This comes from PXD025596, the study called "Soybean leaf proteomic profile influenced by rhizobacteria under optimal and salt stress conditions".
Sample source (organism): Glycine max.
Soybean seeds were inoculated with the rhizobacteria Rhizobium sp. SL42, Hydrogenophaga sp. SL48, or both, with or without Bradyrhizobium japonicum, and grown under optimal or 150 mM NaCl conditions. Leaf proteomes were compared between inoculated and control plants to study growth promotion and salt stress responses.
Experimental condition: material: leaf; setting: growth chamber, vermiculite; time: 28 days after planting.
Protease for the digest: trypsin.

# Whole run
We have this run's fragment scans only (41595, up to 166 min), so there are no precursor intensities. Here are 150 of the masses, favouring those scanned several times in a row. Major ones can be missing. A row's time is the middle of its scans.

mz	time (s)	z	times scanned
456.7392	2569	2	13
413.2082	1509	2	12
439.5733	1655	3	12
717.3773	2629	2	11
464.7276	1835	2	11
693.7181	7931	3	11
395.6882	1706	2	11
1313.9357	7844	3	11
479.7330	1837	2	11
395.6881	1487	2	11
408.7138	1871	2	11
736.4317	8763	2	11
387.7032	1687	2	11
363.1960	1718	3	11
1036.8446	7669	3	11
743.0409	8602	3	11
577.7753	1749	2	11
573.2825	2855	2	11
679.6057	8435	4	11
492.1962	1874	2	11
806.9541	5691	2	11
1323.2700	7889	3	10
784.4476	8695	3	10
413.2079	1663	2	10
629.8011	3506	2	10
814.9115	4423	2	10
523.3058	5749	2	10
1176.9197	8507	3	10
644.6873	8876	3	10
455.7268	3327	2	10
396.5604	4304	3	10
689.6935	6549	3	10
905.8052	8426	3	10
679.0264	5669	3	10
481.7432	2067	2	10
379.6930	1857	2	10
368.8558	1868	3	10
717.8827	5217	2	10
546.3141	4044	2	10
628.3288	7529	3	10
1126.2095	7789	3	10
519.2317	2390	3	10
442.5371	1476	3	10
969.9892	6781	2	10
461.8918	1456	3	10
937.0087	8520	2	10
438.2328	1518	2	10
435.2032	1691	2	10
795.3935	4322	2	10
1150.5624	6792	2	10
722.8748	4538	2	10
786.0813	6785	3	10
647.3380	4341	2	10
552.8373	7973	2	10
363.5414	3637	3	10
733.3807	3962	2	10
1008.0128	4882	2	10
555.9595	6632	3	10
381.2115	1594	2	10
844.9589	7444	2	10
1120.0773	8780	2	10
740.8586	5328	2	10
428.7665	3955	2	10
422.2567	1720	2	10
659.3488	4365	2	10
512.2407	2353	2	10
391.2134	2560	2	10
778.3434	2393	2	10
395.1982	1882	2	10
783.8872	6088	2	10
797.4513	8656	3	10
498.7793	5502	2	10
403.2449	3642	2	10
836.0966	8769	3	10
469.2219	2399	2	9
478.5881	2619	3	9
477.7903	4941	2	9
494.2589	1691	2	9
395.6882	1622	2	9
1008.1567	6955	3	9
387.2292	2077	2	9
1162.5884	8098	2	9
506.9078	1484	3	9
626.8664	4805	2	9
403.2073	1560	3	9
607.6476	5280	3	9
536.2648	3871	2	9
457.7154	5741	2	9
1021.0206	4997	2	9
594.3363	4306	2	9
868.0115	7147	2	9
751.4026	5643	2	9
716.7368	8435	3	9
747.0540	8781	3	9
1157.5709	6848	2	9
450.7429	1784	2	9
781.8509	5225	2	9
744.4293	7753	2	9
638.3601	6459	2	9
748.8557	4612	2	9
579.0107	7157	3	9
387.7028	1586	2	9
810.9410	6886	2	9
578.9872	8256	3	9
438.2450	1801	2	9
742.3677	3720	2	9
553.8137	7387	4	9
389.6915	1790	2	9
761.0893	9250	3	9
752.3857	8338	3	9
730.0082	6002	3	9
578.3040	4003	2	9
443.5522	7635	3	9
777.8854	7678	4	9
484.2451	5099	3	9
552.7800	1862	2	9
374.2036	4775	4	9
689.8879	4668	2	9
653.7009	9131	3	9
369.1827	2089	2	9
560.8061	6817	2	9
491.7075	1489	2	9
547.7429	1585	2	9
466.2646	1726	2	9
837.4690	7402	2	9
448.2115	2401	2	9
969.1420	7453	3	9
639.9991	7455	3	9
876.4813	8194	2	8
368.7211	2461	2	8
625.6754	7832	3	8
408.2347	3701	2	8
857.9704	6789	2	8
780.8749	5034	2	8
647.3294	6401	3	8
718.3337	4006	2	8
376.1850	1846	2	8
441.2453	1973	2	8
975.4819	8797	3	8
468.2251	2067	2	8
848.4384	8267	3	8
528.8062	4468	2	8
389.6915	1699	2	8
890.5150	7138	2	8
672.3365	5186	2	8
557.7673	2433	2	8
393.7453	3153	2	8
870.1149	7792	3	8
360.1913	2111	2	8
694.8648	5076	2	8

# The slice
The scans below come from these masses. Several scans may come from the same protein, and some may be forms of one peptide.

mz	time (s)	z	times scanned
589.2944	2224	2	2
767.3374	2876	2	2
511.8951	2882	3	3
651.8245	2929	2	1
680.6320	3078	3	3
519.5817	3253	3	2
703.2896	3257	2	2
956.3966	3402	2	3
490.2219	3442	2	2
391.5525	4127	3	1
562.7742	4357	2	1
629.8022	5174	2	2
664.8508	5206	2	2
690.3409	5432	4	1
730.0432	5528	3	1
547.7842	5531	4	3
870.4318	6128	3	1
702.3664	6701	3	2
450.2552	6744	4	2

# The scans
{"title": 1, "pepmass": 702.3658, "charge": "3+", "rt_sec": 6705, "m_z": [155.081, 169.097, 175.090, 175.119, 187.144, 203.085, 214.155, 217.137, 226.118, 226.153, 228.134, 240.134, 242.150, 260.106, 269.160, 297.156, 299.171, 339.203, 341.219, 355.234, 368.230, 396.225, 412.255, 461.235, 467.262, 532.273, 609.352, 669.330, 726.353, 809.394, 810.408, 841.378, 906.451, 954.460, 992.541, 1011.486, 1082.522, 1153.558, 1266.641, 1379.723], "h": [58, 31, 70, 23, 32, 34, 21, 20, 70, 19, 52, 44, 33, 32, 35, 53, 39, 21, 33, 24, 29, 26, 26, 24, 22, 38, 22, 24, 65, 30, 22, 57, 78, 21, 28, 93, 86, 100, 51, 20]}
Putative peptide: AMGPAAVQLLAAGLDGHADQAK
Posterior probability: 99%
Alternatives: none
From: transaldolase (LOC100789900, I1K0L7)
Peaks accounted for:
1153.558	y12
1011.486	y10
1082.522	y11
175.090	a2
226.118	int(GPA)
726.353	b8
155.081	int(GP)
841.378	y8
297.156	int(GPAA)
228.134	int(VQ)
1266.641	y13
240.134	int(PAA)
299.171	int(AVQ)
532.273	y5
203.085	b2
242.150	int(QL)
341.219	int(VQL)
260.106	b3
169.097	int(PA)
412.255	int(AVQL)
669.330	y6
355.234	int(QLL)
461.235	y4
467.262	int(PAAVQ)
954.460	y9
339.203	int(PAAV)
214.155	int(QL-CO)
1379.723	b15

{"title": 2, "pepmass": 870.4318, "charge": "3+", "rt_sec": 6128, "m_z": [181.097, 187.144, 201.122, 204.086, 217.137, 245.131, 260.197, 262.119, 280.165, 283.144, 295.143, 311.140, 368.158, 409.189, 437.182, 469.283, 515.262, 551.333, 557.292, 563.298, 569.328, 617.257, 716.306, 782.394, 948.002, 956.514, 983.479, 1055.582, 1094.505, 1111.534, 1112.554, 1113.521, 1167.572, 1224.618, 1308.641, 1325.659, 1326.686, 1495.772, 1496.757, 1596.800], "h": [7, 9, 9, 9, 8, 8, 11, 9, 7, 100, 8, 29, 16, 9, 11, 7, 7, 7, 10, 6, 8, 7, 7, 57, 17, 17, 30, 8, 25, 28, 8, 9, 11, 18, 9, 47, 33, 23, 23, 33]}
Putative peptide: FYGSFNPTVTGITIQNSPQC(+57.02)HLK
Posterior probability: 99%
Alternatives: none
From: Polygalacturonase (LOC100783813, I1N1I1)
Peaks accounted for:
283.144	a2
782.394	y6
1325.659	y11
1596.800	y14
983.479	y8
311.140	b2
1111.534	y9
1094.505	y9-NH3
1495.772	y13
1224.618	y10
368.158	b3
437.182	b4-H2O
260.197	y2
557.292	y4
262.119	int(FN)
1308.641	y11-NH3
201.122	int(TV)
1112.554	y20-H2O²⁺
569.328	int(PTVTGI)
716.306	b6

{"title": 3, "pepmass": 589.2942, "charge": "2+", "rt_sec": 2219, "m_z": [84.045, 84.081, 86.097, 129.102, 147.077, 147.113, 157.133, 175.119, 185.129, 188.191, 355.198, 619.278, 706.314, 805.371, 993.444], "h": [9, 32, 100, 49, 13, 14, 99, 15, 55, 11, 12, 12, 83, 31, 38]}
Putative peptide: AISTVSSDNQR
Posterior probability: 99%
Alternatives: none
From: Actin-related protein 7 (LOC100813266, C6TF22)
Peaks accounted for:
86.097	immonium L/I
157.133	a2
706.314	y6
185.129	b2
993.444	y9
805.371	y7
175.119	y1
619.278	y5
355.198	b4-H2O
84.045	immonium Q-NH3

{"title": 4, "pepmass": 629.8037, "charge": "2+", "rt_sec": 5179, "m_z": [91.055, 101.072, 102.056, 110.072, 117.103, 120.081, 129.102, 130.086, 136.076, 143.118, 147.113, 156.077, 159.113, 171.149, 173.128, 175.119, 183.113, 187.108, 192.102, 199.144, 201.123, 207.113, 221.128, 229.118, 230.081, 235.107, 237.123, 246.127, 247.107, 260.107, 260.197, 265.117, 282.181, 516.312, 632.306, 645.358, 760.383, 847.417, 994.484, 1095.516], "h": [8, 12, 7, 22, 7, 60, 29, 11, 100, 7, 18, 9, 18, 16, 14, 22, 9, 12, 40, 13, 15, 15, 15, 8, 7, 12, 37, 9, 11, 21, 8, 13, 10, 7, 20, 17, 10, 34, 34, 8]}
Putative peptide: YTFSDEELVR
Posterior probability: 99%
Alternatives: none
From: transaldolase (LOC100789900, I1K0L7)
Peaks accounted for:
136.076	immonium Y
120.081	immonium F
237.123	a2
994.484	y8
847.417	y7
175.119	y1
645.358	y5
207.113	int(FS-CO)
265.117	b2
235.107	int(FS)
247.107	b2-H2O
760.383	y6
1095.516	y9
102.056	immonium E
516.312	y4

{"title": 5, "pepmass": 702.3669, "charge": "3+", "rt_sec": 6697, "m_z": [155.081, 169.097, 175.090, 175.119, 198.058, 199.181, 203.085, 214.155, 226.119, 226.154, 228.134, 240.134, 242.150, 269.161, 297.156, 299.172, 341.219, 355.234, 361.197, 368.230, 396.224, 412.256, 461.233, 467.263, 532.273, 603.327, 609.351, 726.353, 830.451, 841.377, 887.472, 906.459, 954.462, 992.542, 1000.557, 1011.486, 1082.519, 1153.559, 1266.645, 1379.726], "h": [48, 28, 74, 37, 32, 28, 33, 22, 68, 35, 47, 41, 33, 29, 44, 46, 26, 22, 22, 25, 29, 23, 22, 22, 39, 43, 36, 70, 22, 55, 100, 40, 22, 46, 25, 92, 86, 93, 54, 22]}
Same precursor as scan 1 and at about the same time. Recurring here: that scan's y4, y5, y8, y9, y10, y11, y12 and y13.
Putative peptide: AMGPAAVQLLAAGLDGHADQAK
Posterior probability: 99%
Alternatives: none
From: transaldolase (LOC100789900, I1K0L7)
Peaks accounted for:
1153.559	y12
1011.486	y10
1082.519	y11
175.090	a2
726.353	b8
226.119	int(GPA)
841.377	y8
1266.645	y13
155.081	int(GP)
228.134	int(VQ)
299.172	int(AVQ)
297.156	int(GPAA)
240.134	int(PAA)
532.273	y5
242.150	int(QL)
203.085	b2
169.097	int(PA)
341.219	int(VQL)
412.256	int(AVQL)
1379.726	b15
467.263	int(PAAVQ)
830.451	y17-H2O²⁺
214.155	int(QL-CO)
461.233	y4
355.234	int(QLL)
954.462	y9

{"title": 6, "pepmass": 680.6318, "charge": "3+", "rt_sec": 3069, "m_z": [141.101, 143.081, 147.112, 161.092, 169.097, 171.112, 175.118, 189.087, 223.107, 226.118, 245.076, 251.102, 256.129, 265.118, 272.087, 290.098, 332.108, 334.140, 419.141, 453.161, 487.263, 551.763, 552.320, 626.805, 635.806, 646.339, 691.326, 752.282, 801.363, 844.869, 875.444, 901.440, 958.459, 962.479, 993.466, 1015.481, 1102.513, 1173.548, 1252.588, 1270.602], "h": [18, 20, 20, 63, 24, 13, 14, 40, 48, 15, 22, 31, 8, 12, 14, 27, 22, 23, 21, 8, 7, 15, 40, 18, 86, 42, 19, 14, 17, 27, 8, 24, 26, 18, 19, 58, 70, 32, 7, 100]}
Putative peptide: TSYSSDEPASGGGYEGGYKK
Posterior probability: 99%
Alternatives: none
From: Abscisic stress ripening-like protein (LOC732594, Q2TUW1)
Peaks accounted for:
1270.602	y13
635.806	y13²⁺
1102.513	y11
161.092	a2
1015.481	y10
223.107	int(SY-CO)
189.087	b2
552.320	y5
1173.548	y12
251.102	int(SY)
844.869	y17²⁺
290.098	int(SSD)
958.459	y9
901.440	y8
169.097	int(PA)
334.140	b3-H2O
332.108	int(SDE)
245.076	int(DE)
419.141	int(SSDE)
147.112	y1
691.326	y14-H2O²⁺
141.101	int(PA-CO)
626.805	y13-H2O²⁺
801.363	y16²⁺
551.763	y11²⁺
752.282	b7-H2O
272.087	int(SSD-H2O)
256.129	int(PAS)
453.161	int(YSSD)
1252.588	y13-H2O

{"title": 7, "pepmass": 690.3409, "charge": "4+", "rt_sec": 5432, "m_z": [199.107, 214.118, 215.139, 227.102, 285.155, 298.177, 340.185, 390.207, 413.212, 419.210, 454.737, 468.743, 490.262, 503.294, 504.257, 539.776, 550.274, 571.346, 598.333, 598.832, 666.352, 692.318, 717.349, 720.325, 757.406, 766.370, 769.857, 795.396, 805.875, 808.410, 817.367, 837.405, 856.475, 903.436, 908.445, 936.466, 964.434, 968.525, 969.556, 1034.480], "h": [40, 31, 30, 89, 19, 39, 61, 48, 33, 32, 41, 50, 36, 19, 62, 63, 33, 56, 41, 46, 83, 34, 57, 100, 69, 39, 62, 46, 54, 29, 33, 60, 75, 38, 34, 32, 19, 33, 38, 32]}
Putative peptide: HKIEEEVAAAAAVGSGGFAFHEHHEK
Posterior probability: 90%
Alternatives: none
From: Abscisic stress ripening-like protein (LOC732594, Q2TUW1)
Peaks accounted for:
720.325	y13²⁺
539.776	b10²⁺
769.857	y14²⁺
504.257	b9²⁺
468.743	b8²⁺
766.370	b6
903.436	y18-NH3²⁺
413.212	y3
550.274	y4
1034.480	y8
936.466	b8
214.118	int(AAA)
285.155	int(AAAA)

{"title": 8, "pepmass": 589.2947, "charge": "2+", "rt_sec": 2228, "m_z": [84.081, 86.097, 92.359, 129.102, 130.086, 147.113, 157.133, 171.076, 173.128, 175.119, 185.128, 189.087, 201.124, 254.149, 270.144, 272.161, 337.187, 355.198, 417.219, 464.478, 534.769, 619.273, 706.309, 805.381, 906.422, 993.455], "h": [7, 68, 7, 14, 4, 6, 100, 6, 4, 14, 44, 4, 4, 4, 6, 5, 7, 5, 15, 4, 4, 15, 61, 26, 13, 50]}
The same precursor as scan 3 and at about the same time. Shared peaks include scan 3's b2, y1, y5, y6, y7 and y9.
Putative peptide: AISTVSSDNQR
Posterior probability: 99%
Alternatives: none
From: Actin-related protein 7 (LOC100813266, C6TF22)
Peaks accounted for:
157.133	a2
86.097	immonium L/I
706.309	y6
993.455	y9
185.128	b2
805.381	y7
417.219	y3
619.273	y5
175.119	y1
906.422	y8
171.076	int(ST-H2O)
272.161	b3
355.198	b4-H2O
254.149	b3-H2O
201.124	int(IS)
189.087	int(ST)
173.128	int(IS-CO)

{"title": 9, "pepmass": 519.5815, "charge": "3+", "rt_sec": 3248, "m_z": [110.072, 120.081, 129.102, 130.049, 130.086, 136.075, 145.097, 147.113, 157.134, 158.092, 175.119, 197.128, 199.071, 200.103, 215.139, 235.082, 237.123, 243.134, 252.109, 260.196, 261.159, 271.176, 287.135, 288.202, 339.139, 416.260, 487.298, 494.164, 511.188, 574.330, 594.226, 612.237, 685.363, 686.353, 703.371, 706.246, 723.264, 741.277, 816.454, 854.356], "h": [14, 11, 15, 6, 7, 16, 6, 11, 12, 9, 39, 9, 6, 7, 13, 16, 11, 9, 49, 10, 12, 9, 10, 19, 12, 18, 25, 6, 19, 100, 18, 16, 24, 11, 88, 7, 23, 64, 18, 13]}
Putative peptide: NHSGDTEIESAQLR
Posterior probability: 99%
Alternatives: none
From: transaldolase (LOC100789900, I1K0L7)
Peaks accounted for:
574.330	y5
703.371	y6
741.277	b7
252.109	b2
175.119	y1
487.298	y4
685.363	y6-H2O
723.264	b7-H2O
288.202	y2
511.188	b5
594.226	b6-H2O
816.454	y7
416.260	y3
612.237	b6
235.082	b2-NH3
110.072	immonium H
854.356	b8
215.139	int(EI-CO)
339.139	b3
287.135	int(SAQ)
158.092	y1-NH3
243.134	int(EI)
271.176	y2-NH3
200.103	int(AQ)
494.164	b5-NH3

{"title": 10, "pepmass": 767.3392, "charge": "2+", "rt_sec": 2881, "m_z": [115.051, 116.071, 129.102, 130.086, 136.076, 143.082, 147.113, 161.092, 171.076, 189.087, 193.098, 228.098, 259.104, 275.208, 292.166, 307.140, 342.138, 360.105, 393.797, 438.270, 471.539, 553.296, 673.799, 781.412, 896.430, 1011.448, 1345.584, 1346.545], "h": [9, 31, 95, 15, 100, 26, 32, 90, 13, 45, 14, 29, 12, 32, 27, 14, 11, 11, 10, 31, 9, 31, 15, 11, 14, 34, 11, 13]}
Putative peptide: TSGGGYDDEVDYKK
Posterior probability: 99%
Alternatives: none
From: Abscisic stress ripening-like protein (LOC732594, Q2TUW1)
Peaks accounted for:
136.076	immonium Y
129.102	y1-H2O
161.092	a2
189.087	b2
1011.448	y8
147.113	y1
275.208	y2
553.296	y4
438.270	y3
228.098	b3-H2O
292.166	int(YK)
130.086	y1-NH3
896.430	y7
171.076	b2-H2O
259.104	int(SGGG)
342.138	b5-H2O
781.412	y6
360.105	int(DDE)
1345.584	y12
115.051	int(GG)

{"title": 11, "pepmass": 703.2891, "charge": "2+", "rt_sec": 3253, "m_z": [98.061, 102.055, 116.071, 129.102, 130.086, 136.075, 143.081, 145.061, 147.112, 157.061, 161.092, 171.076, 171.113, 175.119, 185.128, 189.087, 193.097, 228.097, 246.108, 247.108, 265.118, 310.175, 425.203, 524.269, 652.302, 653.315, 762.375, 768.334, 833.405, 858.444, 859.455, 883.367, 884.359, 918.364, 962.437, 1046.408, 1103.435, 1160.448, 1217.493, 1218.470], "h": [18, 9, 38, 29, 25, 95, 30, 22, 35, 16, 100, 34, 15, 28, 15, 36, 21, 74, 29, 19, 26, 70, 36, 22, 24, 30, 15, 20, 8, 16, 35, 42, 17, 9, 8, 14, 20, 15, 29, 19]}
Relative to scan 10, the neutral mass is about 128.10 Da lighter. The peaks in common include that scan's b2 and y1. Shifted by that mass: that scan's y3 to 310.175 (y2 here), y4 to 425.203 (y3 here), y6 to 653.315 (y5 here), y7 to 768.334 (y6 here), y8 to 883.367 (y7 here).
Putative peptide: TSGGGYDDEVDYK
Posterior probability: 99%
Alternatives: none
From: Abscisic stress ripening-like protein (LOC732594, Q2TUW1)
Peaks accounted for:
161.092	a2
136.075	immonium Y
228.097	b3-H2O
310.175	y2
883.367	y7
425.203	y3
189.087	b2
147.112	y1
171.076	b2-H2O
653.315	y5
1217.493	y11
246.108	b3
129.102	y1-H2O
130.086	y1-NH3
145.061	int(SG)
524.269	y4
768.334	y6
102.055	immonium E

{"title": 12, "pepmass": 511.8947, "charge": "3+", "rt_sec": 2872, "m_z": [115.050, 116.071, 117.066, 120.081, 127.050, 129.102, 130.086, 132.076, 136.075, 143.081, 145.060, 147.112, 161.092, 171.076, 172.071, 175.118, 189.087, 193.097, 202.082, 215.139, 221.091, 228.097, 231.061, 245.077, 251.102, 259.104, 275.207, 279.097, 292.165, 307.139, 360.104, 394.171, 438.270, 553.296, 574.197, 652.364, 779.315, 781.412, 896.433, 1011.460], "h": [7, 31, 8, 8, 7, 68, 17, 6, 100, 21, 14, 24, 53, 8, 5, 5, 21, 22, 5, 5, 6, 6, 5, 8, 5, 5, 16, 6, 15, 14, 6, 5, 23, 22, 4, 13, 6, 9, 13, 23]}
Same neutral mass as scan 10, in a different charge state and at about the same time. The peaks in common include scan 10's b2, y1, y2, y3, y4, y6, y7 and y8.
Putative peptide: TSGGGYDDEVDYKK
Posterior probability: 99%
Alternatives: none
From: Abscisic stress ripening-like protein (LOC732594, Q2TUW1)
Peaks accounted for:
136.075	immonium Y
129.102	y1-H2O
161.092	a2
147.112	y1
1011.460	y8
438.270	y3
193.097	int(GY-CO)
553.296	y4
189.087	b2
130.086	y1-NH3
275.207	y2
292.165	int(YK)
145.060	int(SG)
652.364	y5
896.433	y7
781.412	y6
117.066	int(SG-CO)
171.076	b2-H2O
245.077	int(DE)
127.050	int(SG-H2O)
115.050	int(GG)
279.097	int(YD)
360.104	int(DDE)
221.091	int(GY)
228.097	b3-H2O
251.102	int(YD-CO)
231.061	int(DD)
259.104	int(SGGG)
172.071	int(GGG)
202.082	int(SGG)

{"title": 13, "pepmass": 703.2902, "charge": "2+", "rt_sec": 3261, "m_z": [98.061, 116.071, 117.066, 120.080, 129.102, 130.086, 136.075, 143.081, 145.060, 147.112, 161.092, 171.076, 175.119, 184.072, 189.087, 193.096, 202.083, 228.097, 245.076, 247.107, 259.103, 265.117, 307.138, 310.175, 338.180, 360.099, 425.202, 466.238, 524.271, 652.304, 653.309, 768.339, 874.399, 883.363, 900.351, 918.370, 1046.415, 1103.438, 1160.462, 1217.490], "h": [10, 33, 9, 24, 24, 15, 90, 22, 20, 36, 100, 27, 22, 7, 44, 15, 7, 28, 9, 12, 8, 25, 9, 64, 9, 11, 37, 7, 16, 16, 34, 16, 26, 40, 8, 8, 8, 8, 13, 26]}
The same precursor as scan 11 and at about the same time. Recurring here: that scan's y1, y2, y3, y4, y5, y6, y7 and y11.
Putative peptide: TSGGGYDDEVDYK
Posterior probability: 99%
Alternatives: none
From: Abscisic stress ripening-like protein (LOC732594, Q2TUW1)
Peaks accounted for:
161.092	a2
136.075	immonium Y
310.175	y2
189.087	b2
883.363	y7
425.202	y3
147.112	y1
653.309	y5
228.097	b3-H2O
171.076	b2-H2O
1217.490	y11
129.102	y1-H2O
145.060	int(SG)
768.339	y6
524.271	y4
130.086	y1-NH3
1160.462	y10
360.099	int(DDE)
245.076	int(DE)
117.066	int(SG-CO)
259.103	int(SGGG)
1103.438	y9
1046.415	y8
184.072	int(SGG-H2O)
202.083	int(SGG)

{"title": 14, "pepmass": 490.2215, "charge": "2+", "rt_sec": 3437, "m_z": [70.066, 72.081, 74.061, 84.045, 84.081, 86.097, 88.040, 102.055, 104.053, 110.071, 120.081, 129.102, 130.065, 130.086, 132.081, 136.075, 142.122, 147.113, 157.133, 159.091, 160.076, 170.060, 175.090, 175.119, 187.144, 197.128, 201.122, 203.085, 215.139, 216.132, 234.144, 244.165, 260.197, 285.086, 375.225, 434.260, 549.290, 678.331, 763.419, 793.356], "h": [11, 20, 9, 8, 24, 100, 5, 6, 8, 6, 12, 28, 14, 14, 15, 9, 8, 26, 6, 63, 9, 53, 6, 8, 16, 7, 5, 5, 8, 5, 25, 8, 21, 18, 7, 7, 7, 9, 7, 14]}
Putative peptide: WDEDSLSK
Posterior probability: 99%
Alternatives: none
From: transaldolase (LOC100789900, I1K0L7)
Peaks accounted for:
86.097	immonium L/I
159.091	immonium W
129.102	y1-H2O
147.113	y1
234.144	y2
84.081	immonium K-NH3
793.356	y7
130.086	y1-NH3
678.331	y6
84.045	immonium E-H2O
549.290	y5
434.260	y4
102.055	immonium E
201.122	int(SL)
216.132	y2-H2O
88.040	immonium D

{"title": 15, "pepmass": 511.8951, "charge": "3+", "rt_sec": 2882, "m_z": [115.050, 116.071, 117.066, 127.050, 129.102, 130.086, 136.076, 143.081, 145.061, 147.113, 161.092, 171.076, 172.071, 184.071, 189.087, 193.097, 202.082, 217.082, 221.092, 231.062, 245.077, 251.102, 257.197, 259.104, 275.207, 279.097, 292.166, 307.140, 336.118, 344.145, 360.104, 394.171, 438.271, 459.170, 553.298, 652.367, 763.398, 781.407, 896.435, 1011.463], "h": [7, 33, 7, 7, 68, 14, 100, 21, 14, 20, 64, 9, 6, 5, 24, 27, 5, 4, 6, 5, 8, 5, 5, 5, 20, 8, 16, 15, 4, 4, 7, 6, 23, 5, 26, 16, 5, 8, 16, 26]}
The same neutral mass as scan 10, in a different charge state and at about the same time. Shared peaks include that scan's b2, y1, y2, y3, y4, y6, y7 and y8.
Putative peptide: TSGGGYDDEVDYKK
Posterior probability: 99%
Alternatives: none
From: Abscisic stress ripening-like protein (LOC732594, Q2TUW1)
Peaks accounted for:
136.076	immonium Y
129.102	y1-H2O
161.092	a2
193.097	int(GY-CO)
553.298	y4
1011.463	y8
189.087	b2
438.271	y3
275.207	y2
147.113	y1
292.166	int(YK)
652.367	y5
896.435	y7
130.086	y1-NH3
145.061	int(SG)
171.076	b2-H2O
245.077	int(DE)
781.407	y6
279.097	int(YD)
117.066	int(SG-CO)
115.050	int(GG)
360.104	int(DDE)
127.050	int(SG-H2O)
172.071	int(GGG)
221.092	int(GY)
251.102	int(YD-CO)
763.398	y6-H2O
231.062	int(DD)
259.104	int(SGGG)
459.170	int(DDEV)
202.082	int(SGG)
184.071	int(SGG-H2O)
257.197	y2-H2O
344.145	int(DEV)
217.082	int(DE-CO)
336.118	int(GYD)

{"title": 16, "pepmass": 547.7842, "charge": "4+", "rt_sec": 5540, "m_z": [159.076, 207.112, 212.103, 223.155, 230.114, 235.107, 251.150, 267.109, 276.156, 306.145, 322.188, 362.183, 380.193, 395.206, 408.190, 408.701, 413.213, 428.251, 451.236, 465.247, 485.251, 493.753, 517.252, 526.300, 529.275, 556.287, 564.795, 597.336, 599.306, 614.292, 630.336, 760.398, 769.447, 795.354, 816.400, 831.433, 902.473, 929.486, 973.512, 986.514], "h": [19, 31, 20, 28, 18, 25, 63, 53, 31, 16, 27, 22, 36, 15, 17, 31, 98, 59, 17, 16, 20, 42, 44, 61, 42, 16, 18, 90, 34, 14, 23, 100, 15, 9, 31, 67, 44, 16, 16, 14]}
Putative peptide: HLEHLGELGAASAAAYALHEK
Posterior probability: 99%
Alternatives: none
From: Abscisic stress ripening-like protein (LOC732594, Q2TUW1)
Peaks accounted for:
760.398	y6
413.213	y3
597.336	y5
831.433	y7
251.150	b2
526.300	y4
267.109	int(EH)
902.473	y8
517.252	b4
529.275	b10²⁺
493.753	b9²⁺
380.193	b3
599.306	b12-H2O²⁺
816.400	b7
276.156	y2
207.112	y3²⁺
408.701	b7²⁺
223.155	a2
322.188	int(ALH)
235.107	int(AY)
630.336	b5
362.183	b3-H2O
485.251	y19⁴⁺
212.103	int(AAS-H2O)
159.076	int(AS)
564.795	b11²⁺
230.114	int(AAS)
973.512	y9
306.145	int(AAY)
465.247	b8²⁺
929.486	b8
395.206	y3-H2O
986.514	b9

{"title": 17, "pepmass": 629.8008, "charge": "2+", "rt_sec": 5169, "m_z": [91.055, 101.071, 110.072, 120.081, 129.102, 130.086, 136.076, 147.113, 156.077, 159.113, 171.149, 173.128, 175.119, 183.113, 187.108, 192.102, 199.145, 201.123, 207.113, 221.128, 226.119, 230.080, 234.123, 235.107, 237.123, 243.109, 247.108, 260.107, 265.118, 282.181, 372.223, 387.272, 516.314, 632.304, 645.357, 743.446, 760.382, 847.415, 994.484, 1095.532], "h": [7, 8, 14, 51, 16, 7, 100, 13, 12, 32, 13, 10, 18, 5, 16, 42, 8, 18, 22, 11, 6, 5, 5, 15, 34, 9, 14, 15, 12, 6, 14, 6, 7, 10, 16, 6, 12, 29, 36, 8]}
The same precursor as scan 4 and at about the same time. Recurring here: scan 4's b2, y1, y4, y5, y6, y7, y8 and y9.
Putative peptide: YTFSDEELVR
Posterior probability: 99%
Alternatives: none
From: transaldolase (LOC100789900, I1K0L7)
Peaks accounted for:
136.076	immonium Y
120.081	immonium F
994.484	y8
237.123	a2
847.415	y7
207.113	int(FS-CO)
175.119	y1
645.357	y5
235.107	int(FS)
247.108	b2-H2O
265.118	b2
760.382	y6
1095.532	y9
516.314	y4
387.272	y3

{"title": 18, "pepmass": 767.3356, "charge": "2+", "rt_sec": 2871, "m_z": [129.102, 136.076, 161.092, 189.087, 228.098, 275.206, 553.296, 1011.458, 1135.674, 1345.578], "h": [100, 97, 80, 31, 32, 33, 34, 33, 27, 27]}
The same neutral mass as scan 12, in a different charge state and at about the same time. Shared peaks include scan 12's b2, y2, y4 and y8.
Putative peptide: TSGGGYDDEVDYKK
Posterior probability: 90%
Alternatives: none
From: Abscisic stress ripening-like protein (LOC732594, Q2TUW1)
Peaks accounted for:
129.102	y1-H2O
136.076	immonium Y
161.092	a2
553.296	y4
1011.458	y8
275.206	y2
228.098	b3-H2O
189.087	b2
1345.578	y12

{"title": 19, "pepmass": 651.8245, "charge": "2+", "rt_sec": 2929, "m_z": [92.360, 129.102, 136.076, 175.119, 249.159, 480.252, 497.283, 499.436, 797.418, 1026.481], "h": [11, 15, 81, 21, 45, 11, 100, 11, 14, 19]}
Putative peptide: LYNDSNVPPQR
Posterior probability: 90%
Alternatives: none
From: transaldolase (LOC100789900, I1K0L7)
Peaks accounted for:
497.283	y4
136.076	immonium Y
249.159	a2
175.119	y1
1026.481	y9
797.418	y7
480.252	y4-NH3

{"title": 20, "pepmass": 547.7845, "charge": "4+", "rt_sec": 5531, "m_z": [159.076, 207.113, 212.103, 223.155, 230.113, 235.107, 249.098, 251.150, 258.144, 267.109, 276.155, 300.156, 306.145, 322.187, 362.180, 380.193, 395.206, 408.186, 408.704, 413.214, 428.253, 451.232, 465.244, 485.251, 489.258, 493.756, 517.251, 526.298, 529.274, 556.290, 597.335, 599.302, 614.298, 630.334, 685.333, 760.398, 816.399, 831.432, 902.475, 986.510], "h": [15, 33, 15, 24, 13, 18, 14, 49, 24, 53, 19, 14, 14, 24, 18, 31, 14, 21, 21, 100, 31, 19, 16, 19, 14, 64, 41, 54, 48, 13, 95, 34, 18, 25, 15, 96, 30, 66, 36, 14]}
The same precursor as scan 16 and at about the same time. Shared peaks include scan 16's y3, y3²⁺, y4, y5, y6, y7, y8 and y19⁴⁺.
Putative peptide: HLEHLGELGAASAAAYALHEK
Posterior probability: 99%
Alternatives: none
From: Abscisic stress ripening-like protein (LOC732594, Q2TUW1)
Peaks accounted for:
413.214	y3
760.398	y6
597.335	y5
831.432	y7
493.756	b9²⁺
526.298	y4
267.109	int(EH)
251.150	b2
529.274	b10²⁺
517.251	b4
902.475	y8
599.302	b12-H2O²⁺
207.113	y3²⁺
380.193	b3
816.399	b7
630.334	b5
258.144	y2-H2O
322.187	int(ALH)
223.155	a2
408.704	b7²⁺
451.232	int(ALHE)
485.251	y19⁴⁺
276.155	y2
235.107	int(AY)
362.180	b3-H2O
465.244	b8²⁺
159.076	int(AS)
212.103	int(AAS-H2O)
306.145	int(AAY)
395.206	y3-H2O
489.258	a4
300.156	int(LGE)
986.510	b9
249.098	int(EH-H2O)
230.113	int(AAS)

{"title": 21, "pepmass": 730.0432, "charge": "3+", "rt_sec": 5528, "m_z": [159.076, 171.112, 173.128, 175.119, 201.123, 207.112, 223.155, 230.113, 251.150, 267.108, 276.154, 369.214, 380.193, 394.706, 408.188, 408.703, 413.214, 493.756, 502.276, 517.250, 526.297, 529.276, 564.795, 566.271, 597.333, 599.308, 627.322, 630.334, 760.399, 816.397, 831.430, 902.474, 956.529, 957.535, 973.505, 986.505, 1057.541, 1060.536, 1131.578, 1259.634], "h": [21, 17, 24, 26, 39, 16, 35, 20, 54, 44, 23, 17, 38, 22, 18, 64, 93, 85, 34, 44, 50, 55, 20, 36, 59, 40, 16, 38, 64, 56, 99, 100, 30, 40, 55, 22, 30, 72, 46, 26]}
The same neutral mass as scan 16, in a different charge state and at about the same time. Shared peaks include scan 16's y3, y3²⁺, y4, y5, y6, y7, y8 and y9.
Putative peptide: HLEHLGELGAASAAAYALHEK
Posterior probability: 99%
Alternatives: none
From: Abscisic stress ripening-like protein (LOC732594, Q2TUW1)
Peaks accounted for:
902.474	y8
831.430	y7
413.214	y3
493.756	b9²⁺
1060.536	y10
760.399	y6
408.703	b7²⁺
597.333	y5
816.397	b7
529.276	b10²⁺
973.505	y9
251.150	b2
526.297	y4
1131.578	y11
267.108	int(EH)
517.250	b4
599.308	b12-H2O²⁺
630.334	b5
380.193	b3
223.155	a2
1057.541	b10
1259.634	y13
276.154	y2
986.505	b9
159.076	int(AS)
564.795	b11²⁺
230.113	int(AAS)
171.112	int(LG)
207.112	y3²⁺

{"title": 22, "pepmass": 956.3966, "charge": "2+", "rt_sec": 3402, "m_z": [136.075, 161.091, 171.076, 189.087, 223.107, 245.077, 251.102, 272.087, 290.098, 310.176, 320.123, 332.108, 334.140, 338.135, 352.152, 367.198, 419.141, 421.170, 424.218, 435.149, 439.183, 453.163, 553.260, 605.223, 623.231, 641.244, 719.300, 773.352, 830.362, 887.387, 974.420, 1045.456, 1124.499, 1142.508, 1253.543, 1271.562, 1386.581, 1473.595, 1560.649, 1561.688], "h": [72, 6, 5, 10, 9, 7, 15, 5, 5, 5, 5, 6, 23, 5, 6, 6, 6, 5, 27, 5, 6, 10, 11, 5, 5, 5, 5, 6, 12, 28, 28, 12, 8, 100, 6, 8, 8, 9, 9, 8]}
Relative to scan 6, the neutral mass is about 128.09 Da lighter. Recurring here: that scan's b2. Moved by the same mass: that scan's y5 to 424.218 (y4 here), y8 to 773.352 (y7 here), y9 to 830.362 (y8 here), y10 to 887.387 (y9 here), y11 to 974.420 (y10 here).
Putative peptide: TSYSSDEPASGGGYEGGYK
Posterior probability: 99%
Alternatives: none
From: Abscisic stress ripening-like protein (LOC732594, Q2TUW1)
Peaks accounted for:
1142.508	y12
136.075	immonium Y
887.387	y9
974.420	y10
424.218	y4
334.140	b3-H2O
251.102	int(SY)
1045.456	y11
830.362	y8
553.260	y5
189.087	b2
453.163	int(YSSD)
1473.595	y15
223.107	int(SY-CO)
1560.649	y16
1386.581	y14
1271.562	y13
1124.499	y12-H2O
245.077	int(DE)
352.152	b3
439.183	b4
1253.543	y13-H2O
161.091	a2
332.108	int(SDE)
367.198	y3
419.141	int(SSDE)
773.352	y7
171.076	b2-H2O
290.098	int(SSD)
272.087	int(SSD-H2O)
421.170	b4-H2O
641.244	b6
320.123	int(SYS-H2O)
623.231	b6-H2O
310.176	y2
338.135	int(SYS)

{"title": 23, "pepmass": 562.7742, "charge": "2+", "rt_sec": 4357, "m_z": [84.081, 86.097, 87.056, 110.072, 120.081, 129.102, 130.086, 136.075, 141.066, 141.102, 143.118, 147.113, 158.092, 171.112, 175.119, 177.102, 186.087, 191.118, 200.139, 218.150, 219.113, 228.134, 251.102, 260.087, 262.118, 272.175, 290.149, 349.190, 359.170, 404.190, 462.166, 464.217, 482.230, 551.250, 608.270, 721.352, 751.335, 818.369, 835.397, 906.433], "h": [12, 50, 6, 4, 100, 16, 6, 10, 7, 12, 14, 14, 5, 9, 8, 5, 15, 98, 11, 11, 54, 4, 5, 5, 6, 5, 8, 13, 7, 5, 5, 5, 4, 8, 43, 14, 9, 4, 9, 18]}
Putative peptide: AFANIGSDMAK
Posterior probability: 99%
Alternatives: none
From: transaldolase (LOC100789900, I1K0L7)
Peaks accounted for:
120.081	immonium F
191.118	a2
219.113	b2
86.097	immonium L/I
608.270	y6
906.433	y9
129.102	y1-H2O
186.087	int(AN)
143.118	int(IG-CO)
147.113	y1
721.352	y7
349.190	y3
84.081	immonium K-NH3
218.150	y2
200.139	y2-H2O
835.397	y8
171.112	int(IG)
290.149	b3
551.250	y5
130.086	y1-NH3
87.056	immonium N
464.217	y4
158.092	int(AN-CO)
260.087	int(GSD)
404.190	b4
228.134	int(NI)
818.369	y8-NH3

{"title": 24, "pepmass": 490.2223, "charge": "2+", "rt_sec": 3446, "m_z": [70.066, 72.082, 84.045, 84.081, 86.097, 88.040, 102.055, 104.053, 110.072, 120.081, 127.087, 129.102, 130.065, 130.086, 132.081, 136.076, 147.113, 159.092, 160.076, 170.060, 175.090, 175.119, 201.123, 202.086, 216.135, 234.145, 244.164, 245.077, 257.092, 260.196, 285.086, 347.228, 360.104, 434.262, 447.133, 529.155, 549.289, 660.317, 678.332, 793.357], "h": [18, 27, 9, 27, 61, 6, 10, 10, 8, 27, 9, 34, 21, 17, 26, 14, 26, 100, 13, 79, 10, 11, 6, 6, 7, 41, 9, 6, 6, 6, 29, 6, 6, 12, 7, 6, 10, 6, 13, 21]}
Same precursor as scan 14 and at about the same time. Shared peaks include scan 14's y1, y2, y4, y5, y6 and y7.
Putative peptide: WDEDSLSK
Posterior probability: 99%
Alternatives: none
From: transaldolase (LOC100789900, I1K0L7)
Peaks accounted for:
159.092	immonium W
86.097	immonium L/I
234.145	y2
129.102	y1-H2O
84.081	immonium K-NH3
147.113	y1
793.357	y7
130.086	y1-NH3
678.332	y6
434.262	y4
102.055	immonium E
549.289	y5
84.045	immonium E-H2O
216.135	y2-H2O
447.133	int(DEDS)
660.317	y6-H2O
347.228	y3
201.123	int(SL)
245.077	int(DE)
360.104	int(DED)
88.040	immonium D

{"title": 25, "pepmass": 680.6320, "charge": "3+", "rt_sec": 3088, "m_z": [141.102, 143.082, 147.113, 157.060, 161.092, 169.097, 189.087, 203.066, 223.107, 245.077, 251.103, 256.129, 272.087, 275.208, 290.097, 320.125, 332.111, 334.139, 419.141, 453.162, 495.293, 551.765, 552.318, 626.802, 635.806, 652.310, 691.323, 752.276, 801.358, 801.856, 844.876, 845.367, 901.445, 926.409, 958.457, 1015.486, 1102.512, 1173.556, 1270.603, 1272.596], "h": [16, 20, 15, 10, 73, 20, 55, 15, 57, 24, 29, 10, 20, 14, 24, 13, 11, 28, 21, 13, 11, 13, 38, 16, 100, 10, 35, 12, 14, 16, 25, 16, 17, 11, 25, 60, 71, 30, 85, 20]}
The same precursor as scan 6 and at about the same time. Shared peaks include that scan's y10, y11, y11²⁺, y12, y13, y13²⁺, y16²⁺ and y17²⁺.
Putative peptide: TSYSSDEPASGGGYEGGYKK
Posterior probability: 99%
Alternatives: none
From: Abscisic stress ripening-like protein (LOC732594, Q2TUW1)
Peaks accounted for:
635.806	y13²⁺
1270.603	y13
161.092	a2
1102.512	y11
1015.486	y10
223.107	int(SY-CO)
189.087	b2
552.318	y5
691.323	y14-H2O²⁺
1173.556	y12
251.103	int(SY)
334.139	b3-H2O
958.457	y9
844.876	y17²⁺
245.077	int(DE)
290.097	int(SSD)
419.141	int(SSDE)
169.097	int(PA)
272.087	int(SSD-H2O)
901.445	y8
801.856	y16²⁺ 13C
141.102	int(PA-CO)
626.802	y13-H2O²⁺
203.066	int(SD)
147.113	y1
801.358	y16²⁺
275.208	y2
453.162	int(YSSD)
551.765	y11²⁺
752.276	b7-H2O
332.111	int(SDE)
926.409	y18²⁺
495.293	y4
256.129	int(PAS)

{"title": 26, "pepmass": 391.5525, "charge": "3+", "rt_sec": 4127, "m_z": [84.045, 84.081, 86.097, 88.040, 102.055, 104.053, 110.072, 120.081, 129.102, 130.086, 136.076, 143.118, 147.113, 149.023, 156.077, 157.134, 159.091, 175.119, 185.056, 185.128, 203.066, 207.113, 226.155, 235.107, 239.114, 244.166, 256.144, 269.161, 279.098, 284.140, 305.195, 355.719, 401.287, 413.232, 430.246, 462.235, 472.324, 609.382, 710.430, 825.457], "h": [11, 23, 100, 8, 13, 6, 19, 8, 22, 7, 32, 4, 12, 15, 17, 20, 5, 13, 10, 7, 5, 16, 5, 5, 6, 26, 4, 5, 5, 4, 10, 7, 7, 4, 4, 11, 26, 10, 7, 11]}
Putative peptide: LAYDTHAIIR
Posterior probability: 99%
Alternatives: none
From: transaldolase (LOC100789900, I1K0L7)
Peaks accounted for:
86.097	immonium L/I
136.076	immonium Y
472.324	y4
157.134	a2
110.072	immonium H
207.113	int(AY-CO)
175.119	y1
825.457	y7
609.382	y5
305.195	y5²⁺
88.040	immonium D
710.430	y6
355.719	y6²⁺
185.128	b2
401.287	y3
239.114	int(TH)
279.098	int(YD)
235.107	int(AY)
413.232	y7²⁺

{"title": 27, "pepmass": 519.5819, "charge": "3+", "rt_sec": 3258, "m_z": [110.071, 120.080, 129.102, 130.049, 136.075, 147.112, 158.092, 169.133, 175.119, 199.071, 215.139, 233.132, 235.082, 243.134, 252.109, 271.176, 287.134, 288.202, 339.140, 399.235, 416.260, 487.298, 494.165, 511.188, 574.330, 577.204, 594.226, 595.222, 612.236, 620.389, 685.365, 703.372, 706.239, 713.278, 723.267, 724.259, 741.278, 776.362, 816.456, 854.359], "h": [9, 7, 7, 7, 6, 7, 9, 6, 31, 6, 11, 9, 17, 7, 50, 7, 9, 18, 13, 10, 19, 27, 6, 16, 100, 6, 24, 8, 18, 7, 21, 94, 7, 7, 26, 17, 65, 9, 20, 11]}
Same precursor as scan 9 and at about the same time. The peaks in common include that scan's b8, y1, y2, y3, y4, y5, y6 and y7.
Putative peptide: NHSGDTEIESAQLR
Posterior probability: 99%
Alternatives: none
From: transaldolase (LOC100789900, I1K0L7)
Peaks accounted for:
574.330	y5
703.372	y6
741.278	b7
252.109	b2
175.119	y1
487.298	y4
723.267	b7-H2O
594.226	b6-H2O
685.365	y6-H2O
816.456	y7
416.260	y3
288.202	y2
612.236	b6
235.082	b2-NH3
724.259	b7-NH3
511.188	b5
339.140	b3
854.359	b8
215.139	int(EI-CO)
399.235	y3-NH3
110.071	immonium H
287.134	int(SAQ)
158.092	y1-NH3
271.176	y2-NH3
243.134	int(EI)
494.165	b5-NH3

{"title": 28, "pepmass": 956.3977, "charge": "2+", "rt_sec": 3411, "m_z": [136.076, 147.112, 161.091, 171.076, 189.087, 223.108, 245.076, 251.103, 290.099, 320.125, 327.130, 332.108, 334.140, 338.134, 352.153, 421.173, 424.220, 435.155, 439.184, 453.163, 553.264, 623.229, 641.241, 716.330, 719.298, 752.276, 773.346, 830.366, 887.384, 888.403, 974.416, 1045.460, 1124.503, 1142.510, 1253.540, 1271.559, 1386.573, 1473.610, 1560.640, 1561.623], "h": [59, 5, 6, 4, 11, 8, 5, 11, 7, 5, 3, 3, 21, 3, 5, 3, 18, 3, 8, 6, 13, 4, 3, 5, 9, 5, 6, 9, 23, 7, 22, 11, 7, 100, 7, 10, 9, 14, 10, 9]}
Same precursor as scan 22 and at about the same time. Shared peaks include scan 22's y9, y10, y11, y12, y13, y14, y15 and y16.
Putative peptide: TSYSSDEPASGGGYEGGYK
Posterior probability: 99%
Alternatives: none
From: Abscisic stress ripening-like protein (LOC732594, Q2TUW1)
Peaks accounted for:
1142.510	y12
136.076	immonium Y
887.384	y9
974.416	y10
334.140	b3-H2O
424.220	y4
1473.610	y15
553.264	y5
189.087	b2
1045.460	y11
251.103	int(SY)
1271.559	y13
1560.640	y16
1386.573	y14
830.366	y8
439.184	b4
223.108	int(SY-CO)
1253.540	y13-H2O
1124.503	y12-H2O
290.099	int(SSD)
773.346	y7
453.163	int(YSSD)
161.091	a2
320.125	int(SYS-H2O)
352.153	b3
245.076	int(DE)
147.112	y1
752.276	b7-H2O
716.330	y6
171.076	b2-H2O
623.229	b6-H2O
332.108	int(SDE)
421.173	b4-H2O
641.241	b6
338.134	int(SYS)

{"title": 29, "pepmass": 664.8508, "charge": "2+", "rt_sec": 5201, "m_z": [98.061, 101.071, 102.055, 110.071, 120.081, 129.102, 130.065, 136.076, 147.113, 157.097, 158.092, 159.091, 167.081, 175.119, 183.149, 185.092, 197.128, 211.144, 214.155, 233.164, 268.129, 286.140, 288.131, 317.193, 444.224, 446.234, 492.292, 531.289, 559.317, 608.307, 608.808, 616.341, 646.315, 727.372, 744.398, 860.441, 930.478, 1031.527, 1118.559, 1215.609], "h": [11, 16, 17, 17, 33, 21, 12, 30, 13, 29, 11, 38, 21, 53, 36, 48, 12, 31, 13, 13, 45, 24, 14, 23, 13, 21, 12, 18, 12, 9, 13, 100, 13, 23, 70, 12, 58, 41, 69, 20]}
Putative peptide: IPSTWQGIEAAR
Posterior probability: 99%
Alternatives: none
From: transaldolase (LOC100789900, I1K0L7)
Peaks accounted for:
616.341	y6
744.398	y7
1118.559	y10
930.478	y8
175.119	y1
185.092	int(PS)
268.129	int(PST-H2O)
1031.527	y9
159.091	immonium W
183.149	a2
211.144	b2
157.097	int(PS-CO)
286.140	int(PST)
727.372	y7-NH3
317.193	y3
446.234	y4
167.081	int(PS-H2O)
1215.609	y11
102.055	immonium E
101.071	immonium Q
288.131	int(TW)
608.808	y11²⁺ 13C
559.317	y5
158.092	y1-NH3
608.307	y11²⁺

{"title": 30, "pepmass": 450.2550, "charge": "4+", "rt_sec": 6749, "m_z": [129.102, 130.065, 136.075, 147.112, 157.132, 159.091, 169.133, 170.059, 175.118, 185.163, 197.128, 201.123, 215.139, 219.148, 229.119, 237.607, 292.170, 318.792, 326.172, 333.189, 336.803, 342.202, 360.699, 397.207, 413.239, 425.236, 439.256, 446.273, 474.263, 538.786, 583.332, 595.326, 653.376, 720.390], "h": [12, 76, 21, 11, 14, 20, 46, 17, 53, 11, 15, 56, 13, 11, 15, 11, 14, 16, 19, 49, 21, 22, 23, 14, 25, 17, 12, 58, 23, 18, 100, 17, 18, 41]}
Putative peptide: IDIAPVIEGAVHHIASR
Posterior probability: 99%
Alternatives: none
From: Actin-related protein 7 (LOC100813266, C6TF22)
Peaks accounted for:
583.332	y5
446.273	y4
201.123	a2
175.118	y1
333.189	y3
169.133	int(PV-CO)
720.390	y6
413.239	b4
474.263	y9²⁺
360.699	y6²⁺
342.202	b3
538.786	y10²⁺
595.326	y11²⁺
197.128	int(PV)
229.119	b2
292.170	y5²⁺
397.207	int(DIAP)
439.256	int(PVIE)

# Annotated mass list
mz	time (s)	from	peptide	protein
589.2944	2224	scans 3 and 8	AISTVSSDNQR	Actin-related protein 7 (C6TF22)
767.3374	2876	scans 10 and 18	TSGGGYDDEVDYKK	Abscisic stress ripening-like protein (Q2TUW1)
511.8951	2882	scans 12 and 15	TSGGGYDDEVDYKK	Abscisic stress ripening-like protein (Q2TUW1)
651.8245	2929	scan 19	LYNDSNVPPQR	transaldolase (I1K0L7)
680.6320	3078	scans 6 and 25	TSYSSDEPASGGGYEGGYKK	Abscisic stress ripening-like protein (Q2TUW1)
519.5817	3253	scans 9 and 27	NHSGDTEIESAQLR	transaldolase (I1K0L7)
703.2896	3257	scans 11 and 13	TSGGGYDDEVDYK	Abscisic stress ripening-like protein (Q2TUW1)
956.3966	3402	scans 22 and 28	TSYSSDEPASGGGYEGGYK	Abscisic stress ripening-like protein (Q2TUW1)
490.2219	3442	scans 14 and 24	WDEDSLSK	transaldolase (I1K0L7)
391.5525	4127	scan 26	LAYDTHAIIR	transaldolase (I1K0L7)
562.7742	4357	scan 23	AFANIGSDMAK	transaldolase (I1K0L7)
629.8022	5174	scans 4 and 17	YTFSDEELVR	transaldolase (I1K0L7)
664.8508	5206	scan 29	IPSTWQGIEAAR	transaldolase (I1K0L7)
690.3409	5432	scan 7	HKIEEEVAAAAAVGSGGFAFHEHHEK	Abscisic stress ripening-like protein (Q2TUW1)
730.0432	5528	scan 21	HLEHLGELGAASAAAYALHEK	Abscisic stress ripening-like protein (Q2TUW1)
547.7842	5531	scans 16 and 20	HLEHLGELGAASAAAYALHEK	Abscisic stress ripening-like protein (Q2TUW1)
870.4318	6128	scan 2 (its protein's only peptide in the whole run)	FYGSFNPTVTGITIQNSPQC(+57.02)HLK	Polygalacturonase (I1N1I1) (rests on one peptide)
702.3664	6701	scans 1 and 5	AMGPAAVQLLAAGLDGHADQAK	transaldolase (I1K0L7)
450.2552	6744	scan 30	IDIAPVIEGAVHHIASR	Actin-related protein 7 (C6TF22)

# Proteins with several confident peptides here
- Scans 1, 4, 5, 9, 14, 17, 19, 23, 24, 26, 27 and 29: 8 peptides of transaldolase (LOC100789900, I1K0L7). These scans cover residues 140-150, 164-173, 181-191, 196-207, 251-264 and 344-383 of its 398 residues.
- Scans 3, 8 and 30: 2 peptides of Actin-related protein 7 (LOC100813266, C6TF22). These scans cover residues 145-161 and 262-272 of its 361 residues.
- Scans 6, 7, 10, 11, 12, 13, 15, 16, 18, 20, 21, 22, 25 and 28: 6 peptides of Abscisic stress ripening-like protein (LOC732594, Q2TUW1). These scans cover residues 64-83, 140-153, 160-180 and 193-218 of its 238 residues.